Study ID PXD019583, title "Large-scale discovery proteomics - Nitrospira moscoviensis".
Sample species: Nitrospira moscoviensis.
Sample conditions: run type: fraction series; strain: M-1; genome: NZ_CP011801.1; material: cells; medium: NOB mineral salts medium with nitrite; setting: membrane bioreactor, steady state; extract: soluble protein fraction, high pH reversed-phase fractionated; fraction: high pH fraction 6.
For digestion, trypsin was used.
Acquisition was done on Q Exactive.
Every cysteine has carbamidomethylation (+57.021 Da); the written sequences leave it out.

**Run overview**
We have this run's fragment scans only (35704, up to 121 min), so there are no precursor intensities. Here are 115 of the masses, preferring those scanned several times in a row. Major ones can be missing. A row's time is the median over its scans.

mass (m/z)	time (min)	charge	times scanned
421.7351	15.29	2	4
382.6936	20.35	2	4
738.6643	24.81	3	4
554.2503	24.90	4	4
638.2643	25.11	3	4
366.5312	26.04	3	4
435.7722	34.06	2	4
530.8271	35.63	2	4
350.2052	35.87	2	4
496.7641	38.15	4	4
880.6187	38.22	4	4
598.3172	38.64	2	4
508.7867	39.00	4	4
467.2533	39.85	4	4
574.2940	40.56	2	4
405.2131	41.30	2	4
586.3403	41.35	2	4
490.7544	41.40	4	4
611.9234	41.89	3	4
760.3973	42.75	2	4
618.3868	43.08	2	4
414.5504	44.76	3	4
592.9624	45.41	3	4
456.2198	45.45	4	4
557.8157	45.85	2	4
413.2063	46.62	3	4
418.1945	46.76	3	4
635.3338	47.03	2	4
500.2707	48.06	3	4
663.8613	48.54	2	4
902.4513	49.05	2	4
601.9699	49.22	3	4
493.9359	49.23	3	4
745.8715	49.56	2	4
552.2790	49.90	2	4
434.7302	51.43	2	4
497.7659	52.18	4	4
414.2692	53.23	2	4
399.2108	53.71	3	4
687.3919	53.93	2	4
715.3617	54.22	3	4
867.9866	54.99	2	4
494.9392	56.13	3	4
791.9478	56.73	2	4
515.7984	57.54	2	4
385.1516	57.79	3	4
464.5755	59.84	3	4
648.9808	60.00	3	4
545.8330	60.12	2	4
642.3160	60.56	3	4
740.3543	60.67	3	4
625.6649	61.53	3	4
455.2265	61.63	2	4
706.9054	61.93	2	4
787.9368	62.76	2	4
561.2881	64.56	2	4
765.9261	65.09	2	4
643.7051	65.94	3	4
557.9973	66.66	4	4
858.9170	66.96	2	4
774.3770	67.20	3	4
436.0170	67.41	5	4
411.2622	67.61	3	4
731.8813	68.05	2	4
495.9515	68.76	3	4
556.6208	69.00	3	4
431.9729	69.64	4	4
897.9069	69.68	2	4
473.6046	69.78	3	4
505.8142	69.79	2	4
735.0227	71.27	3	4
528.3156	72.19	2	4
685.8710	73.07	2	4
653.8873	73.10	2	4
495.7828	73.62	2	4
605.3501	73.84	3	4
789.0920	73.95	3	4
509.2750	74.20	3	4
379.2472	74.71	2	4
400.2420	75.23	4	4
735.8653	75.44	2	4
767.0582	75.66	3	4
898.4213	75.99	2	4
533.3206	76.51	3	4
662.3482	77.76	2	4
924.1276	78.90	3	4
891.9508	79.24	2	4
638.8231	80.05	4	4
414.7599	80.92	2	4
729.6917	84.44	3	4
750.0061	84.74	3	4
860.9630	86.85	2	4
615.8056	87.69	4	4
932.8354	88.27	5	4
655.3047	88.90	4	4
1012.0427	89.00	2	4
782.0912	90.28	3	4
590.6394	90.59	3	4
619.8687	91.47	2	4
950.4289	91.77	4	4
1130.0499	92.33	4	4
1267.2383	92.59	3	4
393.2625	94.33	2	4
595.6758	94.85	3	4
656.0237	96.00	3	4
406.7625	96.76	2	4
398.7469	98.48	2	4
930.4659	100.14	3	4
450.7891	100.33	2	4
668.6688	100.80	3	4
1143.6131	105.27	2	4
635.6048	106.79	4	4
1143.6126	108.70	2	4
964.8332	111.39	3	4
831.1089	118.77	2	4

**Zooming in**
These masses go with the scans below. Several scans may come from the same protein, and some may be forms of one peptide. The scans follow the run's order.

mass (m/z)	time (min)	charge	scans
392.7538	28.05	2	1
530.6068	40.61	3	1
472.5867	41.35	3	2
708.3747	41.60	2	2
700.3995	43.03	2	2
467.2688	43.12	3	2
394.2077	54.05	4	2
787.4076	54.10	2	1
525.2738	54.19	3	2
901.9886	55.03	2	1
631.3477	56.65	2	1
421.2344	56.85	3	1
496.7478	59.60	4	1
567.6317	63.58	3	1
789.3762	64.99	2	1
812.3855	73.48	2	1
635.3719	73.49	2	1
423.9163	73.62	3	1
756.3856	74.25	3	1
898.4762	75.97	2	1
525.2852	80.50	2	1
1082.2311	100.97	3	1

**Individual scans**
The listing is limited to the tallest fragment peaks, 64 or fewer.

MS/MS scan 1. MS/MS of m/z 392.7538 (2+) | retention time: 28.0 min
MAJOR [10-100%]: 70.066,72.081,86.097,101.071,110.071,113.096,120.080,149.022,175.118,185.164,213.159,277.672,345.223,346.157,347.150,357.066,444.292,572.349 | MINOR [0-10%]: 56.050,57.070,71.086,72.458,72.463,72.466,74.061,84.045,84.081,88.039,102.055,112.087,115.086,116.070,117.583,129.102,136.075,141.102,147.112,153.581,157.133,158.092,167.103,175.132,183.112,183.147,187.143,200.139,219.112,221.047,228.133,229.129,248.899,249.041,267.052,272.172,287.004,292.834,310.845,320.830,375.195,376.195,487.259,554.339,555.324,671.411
Identified fragments:
86.097 → imm L/I
185.164 → a2
175.118 → y1
72.081 → imm V
572.349 → y5
345.223 → y3
444.292 → y4
101.071 → imm Q
213.159 → b2
555.324 → y5-NH3
158.092 → y1-NH3
112.087 → imm R-NH3
84.045 → imm Q-NH3
671.411 → y6
228.133 → internal-VQ
200.139 → internal-VQ-CO
Likeliest peptide: LVQVGIR (85%)

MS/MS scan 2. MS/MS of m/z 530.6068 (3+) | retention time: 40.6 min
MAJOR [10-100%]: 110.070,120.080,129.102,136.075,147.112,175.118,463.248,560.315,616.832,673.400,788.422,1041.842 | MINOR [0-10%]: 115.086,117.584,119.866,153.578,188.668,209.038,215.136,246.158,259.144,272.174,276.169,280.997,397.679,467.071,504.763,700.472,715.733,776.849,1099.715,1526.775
Identified fragments:
120.080 → imm F
110.070 → imm H
175.118 → y1
673.400 → y6
560.315 → y5
788.422 → y7
463.248 → y8 2+
276.169 → b2
246.158 → y2
259.144 → b2-NH3
Likeliest peptide: FKELM[+15.9949]HDLSNIAR (98%)

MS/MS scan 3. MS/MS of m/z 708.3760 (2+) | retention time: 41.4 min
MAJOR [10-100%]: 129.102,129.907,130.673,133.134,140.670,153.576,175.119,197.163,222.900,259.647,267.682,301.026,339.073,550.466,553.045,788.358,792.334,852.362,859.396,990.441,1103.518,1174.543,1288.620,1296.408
Identified fragments:
990.441 → y9
859.396 → y8
788.358 → y7
1174.543 → y11
1103.518 → y10
175.119 → y1
Likeliest peptide: KLAIMAGPCAVER (90%)

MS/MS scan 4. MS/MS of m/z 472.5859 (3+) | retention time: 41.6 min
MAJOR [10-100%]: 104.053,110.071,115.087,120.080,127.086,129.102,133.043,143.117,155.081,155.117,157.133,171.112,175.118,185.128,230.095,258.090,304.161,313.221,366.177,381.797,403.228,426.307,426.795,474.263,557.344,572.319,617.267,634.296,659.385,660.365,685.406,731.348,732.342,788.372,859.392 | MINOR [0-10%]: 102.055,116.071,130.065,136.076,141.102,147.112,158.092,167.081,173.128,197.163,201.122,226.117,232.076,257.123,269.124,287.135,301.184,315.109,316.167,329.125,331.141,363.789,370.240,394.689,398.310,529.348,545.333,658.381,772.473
Same neutral mass as scan 3, at another charge and at about the same time. Recurring here: scan 3's y1, y7 and y8.
Identified fragments:
474.263 → y4
634.296 → y5
175.118 → y1
366.177 → y6 2+
403.228 → y3
104.053 → imm M
731.348 → y6
685.406 → b7
557.344 → b5
426.307 → b4
143.117 → internal-AV-CO
788.372 → y7
127.086 → internal-GP-CO
157.133 → internal-LA-CO
304.161 → y2
155.081 → internal-GP
230.095 → internal-PC-CO
171.112 → internal-AV
859.392 → y8
133.043 → imm C(cam)
185.128 → internal-LA
258.090 → internal-PC
617.267 → y5-NH3
313.221 → b3
398.310 → a4
316.167 → internal-AIM
226.117 → internal-AGP
287.135 → y2-NH3
529.348 → a5
394.689 → y7 2+
102.055 → imm E
315.109 → internal-GPC
158.092 → y1-NH3
232.076 → internal-CA
331.141 → internal-CAV
329.125 → internal-PCA
Likeliest peptide: KLAIMAGPCAVER (99%)

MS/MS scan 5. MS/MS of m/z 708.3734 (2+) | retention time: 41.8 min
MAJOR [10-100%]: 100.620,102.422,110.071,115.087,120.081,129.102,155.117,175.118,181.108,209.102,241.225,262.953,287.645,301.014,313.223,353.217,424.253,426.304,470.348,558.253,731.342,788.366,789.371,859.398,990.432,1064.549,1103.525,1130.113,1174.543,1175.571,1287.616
The same neutral mass as scan 4, at another charge and at about the same time. Shared peaks include that scan's b3, b4, y1, y6, y7 and y8.
Identified fragments:
859.398 → y8
990.432 → y9
1174.543 → y11
175.118 → y1
1103.525 → y10
788.366 → y7
731.342 → y6
426.304 → b4
313.223 → b3
Likeliest peptide: KLAIMAGPCAVER (99%)

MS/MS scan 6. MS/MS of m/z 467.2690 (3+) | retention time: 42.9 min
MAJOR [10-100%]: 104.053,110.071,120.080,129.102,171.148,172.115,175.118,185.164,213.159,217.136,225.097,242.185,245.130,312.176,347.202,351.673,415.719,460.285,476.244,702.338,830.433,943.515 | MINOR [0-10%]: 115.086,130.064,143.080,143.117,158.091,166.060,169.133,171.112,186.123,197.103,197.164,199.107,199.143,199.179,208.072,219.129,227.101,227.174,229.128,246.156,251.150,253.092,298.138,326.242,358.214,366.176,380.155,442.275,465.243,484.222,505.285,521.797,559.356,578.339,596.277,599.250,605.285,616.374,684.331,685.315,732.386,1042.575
Identified fragments:
217.136 → a2
702.338 → y6
104.053 → imm M
185.164 → internal-IV-CO
213.159 → internal-IV
175.118 → y1
242.185 → internal-LK
943.515 → y8
245.130 → b2
830.433 → y7
351.673 → y6 2+
415.719 → y7 2+
476.244 → y4
227.174 → internal-II
199.179 → internal-II-CO
326.242 → internal-IIV
605.285 → y5
578.339 → y10 2+
199.107 → internal-PE-CO
227.101 → internal-PE
158.091 → y1-NH3
521.797 → y9 2+
685.315 → y6-NH3
1042.575 → y9
358.214 → b3
298.138 → internal-PEA
684.331 → y6-H2O
Likeliest peptide: MIIVLKPEATER (99%)

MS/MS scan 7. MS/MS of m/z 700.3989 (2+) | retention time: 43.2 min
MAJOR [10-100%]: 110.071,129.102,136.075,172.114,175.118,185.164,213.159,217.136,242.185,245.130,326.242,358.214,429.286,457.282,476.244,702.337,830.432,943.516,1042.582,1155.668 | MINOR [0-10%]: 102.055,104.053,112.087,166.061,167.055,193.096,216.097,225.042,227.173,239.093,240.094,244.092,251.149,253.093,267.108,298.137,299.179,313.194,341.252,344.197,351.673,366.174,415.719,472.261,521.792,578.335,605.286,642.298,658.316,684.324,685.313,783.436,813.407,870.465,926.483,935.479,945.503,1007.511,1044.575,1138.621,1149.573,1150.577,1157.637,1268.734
The same neutral mass as scan 6, at another charge and at about the same time. The peaks in common include that scan's y6, y6 2+, y7, y7 2+, y8, y9, y9 2+ and y10 2+.
Identified fragments:
245.130 → b2
702.337 → y6
217.136 → a2
358.214 → b3
943.516 → y8
830.432 → y7
1042.582 → y9
175.118 → y1
1155.668 → y10
213.159 → internal-IV
242.185 → internal-LK
457.282 → b4
185.164 → internal-IV-CO
476.244 → y4
326.242 → internal-IIV
429.286 → a4
104.053 → imm M
578.335 → y10 2+
415.719 → y7 2+
227.173 → internal-II
685.313 → y6-NH3
351.673 → y6 2+
298.137 → internal-PEA
102.055 → imm E
521.792 → y9 2+
926.483 → y8-NH3
472.261 → y8 2+
813.407 → y7-NH3
605.286 → y5
112.087 → imm R-NH3
684.324 → y6-H2O
341.252 → internal-VLK
Likeliest peptide: MIIVLKPEATER (99%)

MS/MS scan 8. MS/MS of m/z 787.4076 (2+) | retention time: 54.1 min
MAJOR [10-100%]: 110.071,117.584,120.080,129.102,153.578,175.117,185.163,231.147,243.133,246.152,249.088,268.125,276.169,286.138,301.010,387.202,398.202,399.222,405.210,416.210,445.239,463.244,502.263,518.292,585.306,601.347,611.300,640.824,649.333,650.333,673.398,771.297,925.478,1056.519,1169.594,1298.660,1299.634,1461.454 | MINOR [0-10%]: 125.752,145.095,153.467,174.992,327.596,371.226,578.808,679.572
Against scan 2, the neutral mass is about 16.00 Da lighter. Shared peaks include that scan's b2, y1, y2, y6 and y8 2+.
Identified fragments:
925.478 → y8
673.398 → y6
1056.519 → y9
175.117 → y1
463.244 → y8 2+
110.071 → imm H
1169.594 → y10
405.210 → b3
1298.660 → y11
120.080 → imm F
640.824 → y11-H2O 2+
585.306 → y10 2+
276.169 → b2
243.133 → internal-EL
518.292 → b4
387.202 → b3-H2O
502.263 → internal-KELM
649.333 → b5
246.152 → y2
371.226 → internal-KEL
Likeliest peptide: FKELMHDLSNIAR (99%)

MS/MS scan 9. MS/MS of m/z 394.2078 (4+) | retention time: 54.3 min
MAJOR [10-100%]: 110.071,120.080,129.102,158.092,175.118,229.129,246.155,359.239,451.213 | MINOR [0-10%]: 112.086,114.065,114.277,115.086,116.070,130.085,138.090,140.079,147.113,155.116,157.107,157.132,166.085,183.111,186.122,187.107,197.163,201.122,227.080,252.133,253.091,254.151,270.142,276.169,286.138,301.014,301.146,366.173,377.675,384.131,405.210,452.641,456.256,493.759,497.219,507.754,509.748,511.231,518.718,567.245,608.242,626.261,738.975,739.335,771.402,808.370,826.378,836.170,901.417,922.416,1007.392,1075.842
Same neutral mass as scan 8, at another charge and at about the same time. Recurring here: scan 8's b2, b3, y1 and y2.
Identified fragments:
246.155 → y2
120.080 → imm F
175.118 → y1
451.213 → b7 2+
110.071 → imm H
158.092 → y1-NH3
229.129 → y2-NH3
359.239 → y3
253.091 → internal-HD
276.169 → b2
183.111 → internal-LS-H2O
112.086 → imm R-NH3
456.256 → y4-NH3
201.122 → internal-LS
384.131 → internal-MHD
405.210 → b3
901.417 → b7
511.231 → internal-ELMH
507.754 → b8 2+
301.146 → b7 3+
157.107 → y1-H2O
497.219 → internal-LMHD
366.173 → internal-HDL
771.402 → y7-NH3
Likeliest peptide: FKELMHDLSNIAR (98%)

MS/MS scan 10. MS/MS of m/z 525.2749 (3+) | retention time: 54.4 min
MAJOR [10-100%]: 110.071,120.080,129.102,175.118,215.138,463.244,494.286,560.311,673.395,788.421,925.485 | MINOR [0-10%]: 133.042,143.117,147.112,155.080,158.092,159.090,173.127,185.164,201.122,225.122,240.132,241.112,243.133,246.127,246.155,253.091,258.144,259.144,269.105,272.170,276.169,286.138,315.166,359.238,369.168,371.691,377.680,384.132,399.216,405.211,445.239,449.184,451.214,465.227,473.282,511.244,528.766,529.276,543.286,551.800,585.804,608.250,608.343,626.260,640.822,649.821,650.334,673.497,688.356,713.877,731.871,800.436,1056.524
The same neutral mass as scan 9, in a different charge state and at about the same time. Recurring here: that scan's b2, b3, b7 2+, y1, y2 and y3.
Identified fragments:
120.080 → imm F
110.071 → imm H
788.421 → y7
463.244 → y8 2+
673.395 → y6
175.118 → y1
560.311 → y5
925.485 → y8
215.138 → internal-EL-CO
640.822 → y11-H2O 2+
253.091 → internal-HD
269.105 → internal-MH
473.282 → y4
649.821 → y11 2+
243.133 → internal-EL
713.877 → y12 2+
528.766 → y9 2+
276.169 → b2
1056.524 → y9
201.122 → internal-LS
246.155 → y2
384.132 → internal-MHD
359.238 → y3
451.214 → b7 2+
158.092 → y1-NH3
240.132 → internal-KE-H2O
173.127 → internal-LS-CO
225.122 → internal-EL-H2O
259.144 → b2-NH3
405.211 → b3
258.144 → internal-KE
241.112 → internal-MH-CO
543.286 → y5-NH3
315.166 → internal-LSN
Likeliest peptide: FKELMHDLSNIAR (99%)

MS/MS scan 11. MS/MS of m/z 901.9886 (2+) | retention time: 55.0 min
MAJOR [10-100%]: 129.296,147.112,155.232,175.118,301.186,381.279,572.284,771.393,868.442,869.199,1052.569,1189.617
Identified fragments:
868.442 → y7
1189.617 → y10
1052.569 → y9
175.118 → y1
771.393 → y6
Likeliest peptide: ALTTNLHALPPLEQER (90%)

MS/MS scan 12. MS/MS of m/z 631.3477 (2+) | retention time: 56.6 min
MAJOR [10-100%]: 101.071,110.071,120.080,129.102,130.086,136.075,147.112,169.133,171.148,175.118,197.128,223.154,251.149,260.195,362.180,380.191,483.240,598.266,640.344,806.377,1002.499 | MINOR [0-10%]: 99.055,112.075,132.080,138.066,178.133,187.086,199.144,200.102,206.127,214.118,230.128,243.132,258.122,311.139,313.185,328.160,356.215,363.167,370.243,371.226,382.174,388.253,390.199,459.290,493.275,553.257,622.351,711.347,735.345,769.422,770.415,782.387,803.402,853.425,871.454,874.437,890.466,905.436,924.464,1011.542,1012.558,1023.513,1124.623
Identified fragments:
110.071 → imm H
223.154 → a2
251.149 → b2
129.102 → y1-H2O
147.112 → y1
362.180 → b3-H2O
136.075 → imm Y
120.080 → imm F
101.071 → imm Q
260.195 → y2
640.344 → b5
130.086 → y1-NH3
1002.499 → b8
380.191 → b3
803.402 → b6
459.290 → y4
1011.542 → y8
493.275 → b4
371.226 → y3-NH3
874.437 → b7
200.102 → internal-AQ
243.132 → internal-LE
622.351 → y5
388.253 → y3
769.422 → y6
390.199 → internal-EIF
370.243 → y3-H2O
311.139 → internal-FY
1124.623 → y9
313.185 → internal-AQL
382.174 → internal-FYA
356.215 → internal-LEI
Likeliest peptide: HLEIFYAQLK (99%)

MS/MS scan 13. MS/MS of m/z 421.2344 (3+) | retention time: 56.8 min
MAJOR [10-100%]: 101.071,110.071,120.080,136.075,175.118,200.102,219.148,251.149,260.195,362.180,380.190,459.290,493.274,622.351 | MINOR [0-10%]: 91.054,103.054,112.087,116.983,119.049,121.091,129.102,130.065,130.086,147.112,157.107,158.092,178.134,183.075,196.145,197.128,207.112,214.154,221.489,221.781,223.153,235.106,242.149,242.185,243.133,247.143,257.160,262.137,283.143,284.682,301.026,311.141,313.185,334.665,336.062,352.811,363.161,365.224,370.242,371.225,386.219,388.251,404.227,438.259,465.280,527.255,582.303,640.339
Same neutral mass as scan 12, at another charge and at about the same time. Recurring here: that scan's b3, b4, b5, y1, y2, y3, y4 and y5.
Identified fragments:
120.080 → imm F
136.075 → imm Y
251.149 → b2
362.180 → b3-H2O
110.071 → imm H
380.190 → b3
459.290 → y4
493.274 → b4
101.071 → imm Q
622.351 → y5
200.102 → internal-AQ
260.195 → y2
147.112 → y1
129.102 → y1-H2O
247.143 → b4 2+
223.153 → a2
363.161 → internal-YAQ
465.280 → a4
371.225 → y3-NH3
370.242 → y3-H2O
130.086 → y1-NH3
207.112 → internal-YA-CO
640.339 → b5
235.106 → internal-YA
388.251 → y3
214.154 → internal-QL-CO
242.185 → y2-H2O
313.185 → internal-AQL
242.149 → internal-QL
243.133 → internal-LE
Likeliest peptide: HLEIFYAQLK (99%)

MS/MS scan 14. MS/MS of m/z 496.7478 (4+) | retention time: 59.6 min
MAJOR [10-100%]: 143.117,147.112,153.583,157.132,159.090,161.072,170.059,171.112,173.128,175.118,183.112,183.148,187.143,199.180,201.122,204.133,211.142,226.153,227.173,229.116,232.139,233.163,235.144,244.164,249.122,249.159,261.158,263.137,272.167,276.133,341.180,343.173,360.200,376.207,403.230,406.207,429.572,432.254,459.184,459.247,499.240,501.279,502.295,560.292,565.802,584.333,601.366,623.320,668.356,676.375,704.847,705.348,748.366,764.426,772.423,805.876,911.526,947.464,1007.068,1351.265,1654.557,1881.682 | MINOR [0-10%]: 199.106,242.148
Identified fragments:
233.163 → a2
175.118 → y1
565.802 → y8 2+
748.366 → y11 2+
805.876 → y12 2+
623.320 → y9 2+
261.158 → b2
501.279 → y7 2+
159.090 → imm W
705.348 → y10 2+ isotope
704.847 → y10 2+
499.240 → y11 3+
376.207 → y5 2+
Likeliest peptide: LFLDSYDEHIHRPWR (99%)

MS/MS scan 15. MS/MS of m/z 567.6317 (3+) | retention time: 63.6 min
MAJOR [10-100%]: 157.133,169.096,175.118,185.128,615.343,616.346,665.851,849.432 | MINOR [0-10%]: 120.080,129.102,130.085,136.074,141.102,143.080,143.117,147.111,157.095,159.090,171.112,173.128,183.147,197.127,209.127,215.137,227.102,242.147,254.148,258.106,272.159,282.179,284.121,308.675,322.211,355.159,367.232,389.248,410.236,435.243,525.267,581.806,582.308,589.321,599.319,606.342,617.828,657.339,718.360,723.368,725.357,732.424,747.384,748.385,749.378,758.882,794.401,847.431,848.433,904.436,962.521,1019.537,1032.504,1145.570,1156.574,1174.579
Identified fragments:
665.851 → y10 2+
157.133 → a2
185.128 → b2
175.118 → y1
169.096 → internal-PA
794.401 → y13 2+
657.339 → y10-NH3 2+
758.882 → y12 2+
120.080 → imm F
904.436 → y6-NH3
141.102 → internal-PA-CO
282.179 → internal-PAL
1032.504 → y7-NH3
284.121 → internal-ADP
582.308 → y8 2+ isotope
581.806 → y8 2+
718.360 → y5-NH3
606.342 → y4
723.368 → y11 2+
410.236 → internal-PALQ
242.147 → internal-LQ
1145.570 → y8-NH3
143.080 → internal-AA
258.106 → internal-EQ
355.159 → internal-AADP
525.267 → y7 2+
159.090 → imm W
589.321 → y4-NH3
725.357 → internal-PALQWE
Likeliest peptide: IAADPALQWEQFRR (99%)

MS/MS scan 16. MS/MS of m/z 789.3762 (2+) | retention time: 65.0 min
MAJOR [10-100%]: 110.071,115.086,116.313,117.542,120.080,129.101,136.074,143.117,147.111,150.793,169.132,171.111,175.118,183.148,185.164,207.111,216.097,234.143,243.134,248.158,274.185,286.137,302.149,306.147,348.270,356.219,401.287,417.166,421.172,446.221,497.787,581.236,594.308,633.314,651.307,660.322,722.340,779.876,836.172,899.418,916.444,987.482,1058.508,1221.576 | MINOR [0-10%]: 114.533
Identified fragments:
916.444 → y7
286.137 → b3
1058.508 → y9
175.118 → y1
136.074 → imm Y
987.482 → y8
633.314 → y5
143.117 → a2
171.111 → b2
1221.576 → y10
421.172 → internal-ADAY
899.418 → y7-NH3
Likeliest peptide: VADAYAAPWGQCLR (99%)

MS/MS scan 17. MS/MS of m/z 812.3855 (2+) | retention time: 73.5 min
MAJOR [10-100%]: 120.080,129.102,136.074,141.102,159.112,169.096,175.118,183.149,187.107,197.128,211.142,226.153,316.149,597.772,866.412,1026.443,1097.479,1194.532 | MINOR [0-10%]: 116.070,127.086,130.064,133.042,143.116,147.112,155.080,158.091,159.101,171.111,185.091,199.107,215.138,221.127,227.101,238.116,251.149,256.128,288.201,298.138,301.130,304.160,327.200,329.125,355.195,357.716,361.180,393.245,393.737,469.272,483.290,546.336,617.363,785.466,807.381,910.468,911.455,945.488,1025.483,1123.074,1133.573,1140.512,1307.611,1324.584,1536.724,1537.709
Identified fragments:
187.107 → b2
1194.532 → y11
316.149 → b3
159.112 → a2
175.118 → y1
1026.443 → y9
866.412 → y8
120.080 → imm F
169.096 → b2-H2O
183.149 → internal-IP-CO
597.772 → y11 2+
1097.479 → y10
211.142 → internal-IP
304.160 → y2
329.125 → internal-PAC
1307.611 → y12
171.111 → internal-LG
361.180 → y3
298.138 → b3-H2O
143.116 → internal-LG-CO
133.042 → imm C(cam)
158.091 → y1-NH3
Likeliest peptide: SVEIPACGGFMLGER as its M+1 isotope (99%)

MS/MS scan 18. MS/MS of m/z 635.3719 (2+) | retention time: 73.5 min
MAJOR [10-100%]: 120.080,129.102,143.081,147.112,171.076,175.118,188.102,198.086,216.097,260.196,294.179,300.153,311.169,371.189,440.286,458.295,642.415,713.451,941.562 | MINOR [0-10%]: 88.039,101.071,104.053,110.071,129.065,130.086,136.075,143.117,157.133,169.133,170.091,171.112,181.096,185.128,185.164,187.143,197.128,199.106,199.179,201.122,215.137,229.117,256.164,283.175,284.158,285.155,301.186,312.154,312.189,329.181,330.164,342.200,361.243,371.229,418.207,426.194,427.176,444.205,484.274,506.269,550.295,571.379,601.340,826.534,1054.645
Identified fragments:
458.295 → y4
216.097 → b2
188.102 → a2
198.086 → b2-H2O
371.189 → internal-DLAA
713.451 → y7
129.102 → y1-H2O
143.081 → internal-AA
440.286 → y4-H2O
260.196 → y2
642.415 → y6
300.153 → internal-DLA
147.112 → y1
294.179 → internal-IPT-H2O
941.562 → y9
311.169 → b3-H2O
571.379 → y5
229.117 → internal-LD
187.143 → internal-TL-CO
181.096 → internal-PT-H2O
444.205 → b4
427.176 → b4-NH3
826.534 → y8
312.189 → internal-IPT
199.106 → internal-PT
256.164 → internal-LAA
426.194 → b4-H2O
330.164 → internal-TLD
197.128 → internal-TL-H2O
130.086 → y1-NH3
361.243 → y3
185.128 → internal-LA
201.122 → internal-LD-CO
88.039 → imm D
157.133 → internal-LA-CO
1054.645 → y10
329.181 → b3
215.137 → internal-TL
171.112 → internal-PT-CO
312.154 → b3-NH3
301.186 → a3
342.200 → internal-LDL
Likeliest peptide: NTLDLAAIPTLK (99%)

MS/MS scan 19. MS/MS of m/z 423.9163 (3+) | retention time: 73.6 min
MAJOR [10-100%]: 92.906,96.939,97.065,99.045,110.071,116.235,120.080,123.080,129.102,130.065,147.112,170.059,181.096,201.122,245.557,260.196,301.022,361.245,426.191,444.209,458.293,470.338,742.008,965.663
The same neutral mass as scan 18, at another charge and at about the same time. The peaks in common include scan 18's b4, y1, y2, y3 and y4.
Identified fragments:
458.293 → y4
129.102 → y1-H2O
147.112 → y1
260.196 → y2
361.245 → y3
444.209 → b4
426.191 → b4-H2O
Likeliest peptide: NTLDLAAIPTLK (90%)

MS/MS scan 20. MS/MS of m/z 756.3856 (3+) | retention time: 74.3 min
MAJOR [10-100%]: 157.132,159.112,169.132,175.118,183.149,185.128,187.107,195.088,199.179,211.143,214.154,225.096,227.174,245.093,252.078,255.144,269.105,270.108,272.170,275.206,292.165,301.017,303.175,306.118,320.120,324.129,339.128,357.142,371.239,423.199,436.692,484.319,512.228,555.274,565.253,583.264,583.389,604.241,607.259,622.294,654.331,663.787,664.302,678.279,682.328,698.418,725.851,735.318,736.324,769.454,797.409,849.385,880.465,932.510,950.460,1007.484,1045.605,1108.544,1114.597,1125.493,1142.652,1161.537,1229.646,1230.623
Identified fragments:
682.328 → b7
932.510 → y8
1142.652 → y10
769.454 → y7
272.170 → y2
270.108 → internal-PGD
583.389 → y5
175.118 → y1
583.264 → b6
698.418 → y6
371.239 → y3
255.144 → y2-NH3
269.105 → b2
512.228 → b5
1045.605 → y9
484.319 → y4
357.142 → internal-PGDS
565.253 → b6-H2O
1125.493 → b12
Likeliest peptide: MHSGVAVPGDSSPLYADVLVPR (99%)
Probably co-isolated: HGEPWQHYDGFILDMYKK/3 at m/z 755.35, with b2 195.088, y2 275.206, b3 324.129, b5 607.259, b6 735.318, y9 1114.597

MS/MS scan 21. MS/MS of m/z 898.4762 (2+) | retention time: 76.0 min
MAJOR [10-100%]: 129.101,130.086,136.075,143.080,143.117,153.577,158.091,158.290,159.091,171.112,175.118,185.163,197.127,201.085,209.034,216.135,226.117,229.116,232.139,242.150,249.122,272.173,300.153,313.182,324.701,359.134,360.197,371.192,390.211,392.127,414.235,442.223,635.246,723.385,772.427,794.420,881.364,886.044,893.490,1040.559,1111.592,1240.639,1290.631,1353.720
Identified fragments:
175.118 → y1
1240.639 → y12
723.385 → y7
1040.559 → y10
794.420 → y8
1111.592 → y11
893.490 → y9
442.223 → b5
390.211 → y4
371.192 → b4
242.150 → b3
300.153 → internal-AVE
1353.720 → y13
143.080 → b2
232.139 → y2
143.117 → internal-AV-CO
229.116 → internal-VE
414.235 → a5
201.085 → internal-EA
158.091 → y1-NH3
171.112 → internal-AV
Likeliest peptide: AAVEAIEAFVAPHVGTGR as its M+1 isotope (99%)

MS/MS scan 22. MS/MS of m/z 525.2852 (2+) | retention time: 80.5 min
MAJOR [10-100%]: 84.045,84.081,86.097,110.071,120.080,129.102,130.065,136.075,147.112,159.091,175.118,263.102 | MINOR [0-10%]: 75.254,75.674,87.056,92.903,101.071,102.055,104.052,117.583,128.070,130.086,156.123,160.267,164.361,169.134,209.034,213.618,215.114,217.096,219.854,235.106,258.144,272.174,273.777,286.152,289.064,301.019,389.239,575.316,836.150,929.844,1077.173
Identified fragments:
86.097 → imm L/I
120.080 → imm F
129.102 → y1-H2O
84.081 → imm K-NH3
147.112 → y1
84.045 → imm E-H2O
263.102 → b2
159.091 → imm W
235.106 → a2
130.086 → y1-NH3
575.316 → y4
389.239 → y3
258.144 → y2-H2O
102.055 → imm E
Likeliest peptide: FDLVWIEK (70%)

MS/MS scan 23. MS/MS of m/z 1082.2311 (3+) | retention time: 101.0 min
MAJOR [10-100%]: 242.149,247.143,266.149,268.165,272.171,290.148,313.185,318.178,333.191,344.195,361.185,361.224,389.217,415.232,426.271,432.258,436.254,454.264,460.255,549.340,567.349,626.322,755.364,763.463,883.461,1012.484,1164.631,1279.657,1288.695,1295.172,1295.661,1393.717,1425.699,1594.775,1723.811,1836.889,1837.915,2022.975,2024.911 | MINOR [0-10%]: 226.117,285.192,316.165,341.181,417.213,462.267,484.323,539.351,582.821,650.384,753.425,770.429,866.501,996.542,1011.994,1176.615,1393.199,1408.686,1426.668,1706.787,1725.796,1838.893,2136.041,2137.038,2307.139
Identified fragments:
1164.631 → y10
626.322 → y5
242.149 → b3
272.171 → y2
389.217 → b4
454.264 → internal-PSVGL
2022.975 → y17
755.364 → y6
1295.172 → y23 2+
1723.811 → y15
1594.775 → y14
567.349 → internal-PSVGLI
268.165 → internal-APV
318.178 → internal-AVF
432.258 → a5
1836.889 → y16
415.232 → internal-VFAP
460.255 → b5
883.461 → y7
247.143 → internal-VF
1279.657 → y11
361.224 → a4
2137.038 → y18 isotope
582.821 → y10 2+
996.542 → b11
316.165 → internal-FAP
341.181 → internal-PSVG
1706.787 → y15-NH3
226.117 → internal-PQ
753.425 → b8
1408.686 → y12
2136.041 → y18
1011.994 → y17 2+
Likeliest peptide: AAVFAPVPSVGLIWIEGEEDPALKEPQEPR (99%)

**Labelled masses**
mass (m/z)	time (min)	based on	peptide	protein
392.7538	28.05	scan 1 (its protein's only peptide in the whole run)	LVQVGIR	speB (rests on one peptide)
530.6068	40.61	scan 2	FKELM[+15.9949]HDLSNIAR	aroF
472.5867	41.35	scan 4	KLAIMAGPCAVER	aroF
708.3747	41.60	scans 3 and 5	KLAIMAGPCAVER	aroF
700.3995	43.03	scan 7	MIIVLKPEATER	aroF
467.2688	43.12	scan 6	MIIVLKPEATER	aroF
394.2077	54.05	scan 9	FKELMHDLSNIAR	aroF
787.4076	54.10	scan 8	FKELMHDLSNIAR	aroF
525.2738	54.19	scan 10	FKELMHDLSNIAR	aroF
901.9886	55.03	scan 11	ALTTNLHALPPLEQER	Uncharacterized protein (A0A0K2G7L1)
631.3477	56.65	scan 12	HLEIFYAQLK	Uncharacterized protein (A0A0K2G7L1)
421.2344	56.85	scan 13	HLEIFYAQLK	Uncharacterized protein (A0A0K2G7L1)
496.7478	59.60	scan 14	LFLDSYDEHIHRPWR	Spore protein YkvP/CgeB glycosyl transferase-like domain-containing protein (A0A0K2GG22)
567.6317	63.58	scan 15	IAADPALQWEQFRR	Uncharacterized protein (A0A0K2G7L1)
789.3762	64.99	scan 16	VADAYAAPWGQCLR	priA
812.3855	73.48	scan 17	SVEIPACGGFMLGER as its M+1 isotope	Spore protein YkvP/CgeB glycosyl transferase-like domain-containing protein (A0A0K2GG22)
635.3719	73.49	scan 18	NTLDLAAIPTLK	aroF
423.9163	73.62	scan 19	NTLDLAAIPTLK	aroF
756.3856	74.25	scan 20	MHSGVAVPGDSSPLYADVLVPR	priA
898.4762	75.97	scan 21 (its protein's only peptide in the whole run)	AAVEAIEAFVAPHVGTGR as its M+1 isotope	speB (rests on one peptide)
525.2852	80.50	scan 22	FDLVWIEK (uncertain)	Spore protein YkvP/CgeB glycosyl transferase-like domain-containing protein (A0A0K2GG22), if the peptide is right
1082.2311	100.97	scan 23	AAVFAPVPSVGLIWIEGEEDPALKEPQEPR	priA

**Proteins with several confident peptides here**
- Scans 1 and 21: 2 peptides of Agmatinase 1 (speB, A0A0K2GIH9). These scans cover residues 93-110 and 172-178 of its 310 residues.
- Scans 2, 3, 4, 5, 6, 7, 8, 9, 10, 18 and 19: 4 peptides of Phospho-2-dehydro-3-deoxyheptonate aldolase (aroF, A0A0K2G860). These scans cover residues 1-12, 94-106, 248-259 and 319-331 of its 337 residues.
- Scans 11, 12, 13 and 15: 3 peptides of Uncharacterized protein (NITMOv2_0428, A0A0K2G7L1). These scans cover residues 22-31 and 45-74 of its 114 residues.
- Scans 14 and 17: 2 peptides of Spore protein YkvP/CgeB glycosyl transferase-like domain-containing protein (NITMOv2_3504, A0A0K2GG22). These scans cover residues 156-170 and 262-276 of its 350 residues. Scan 22 may belong here too.
- Scans 16, 20 and 23: 3 peptides of Probable replication restart protein PriA (priA, A0A0K2G6Q3). These scans cover residues 1-22, 101-114 and 256-285 of its 679 residues.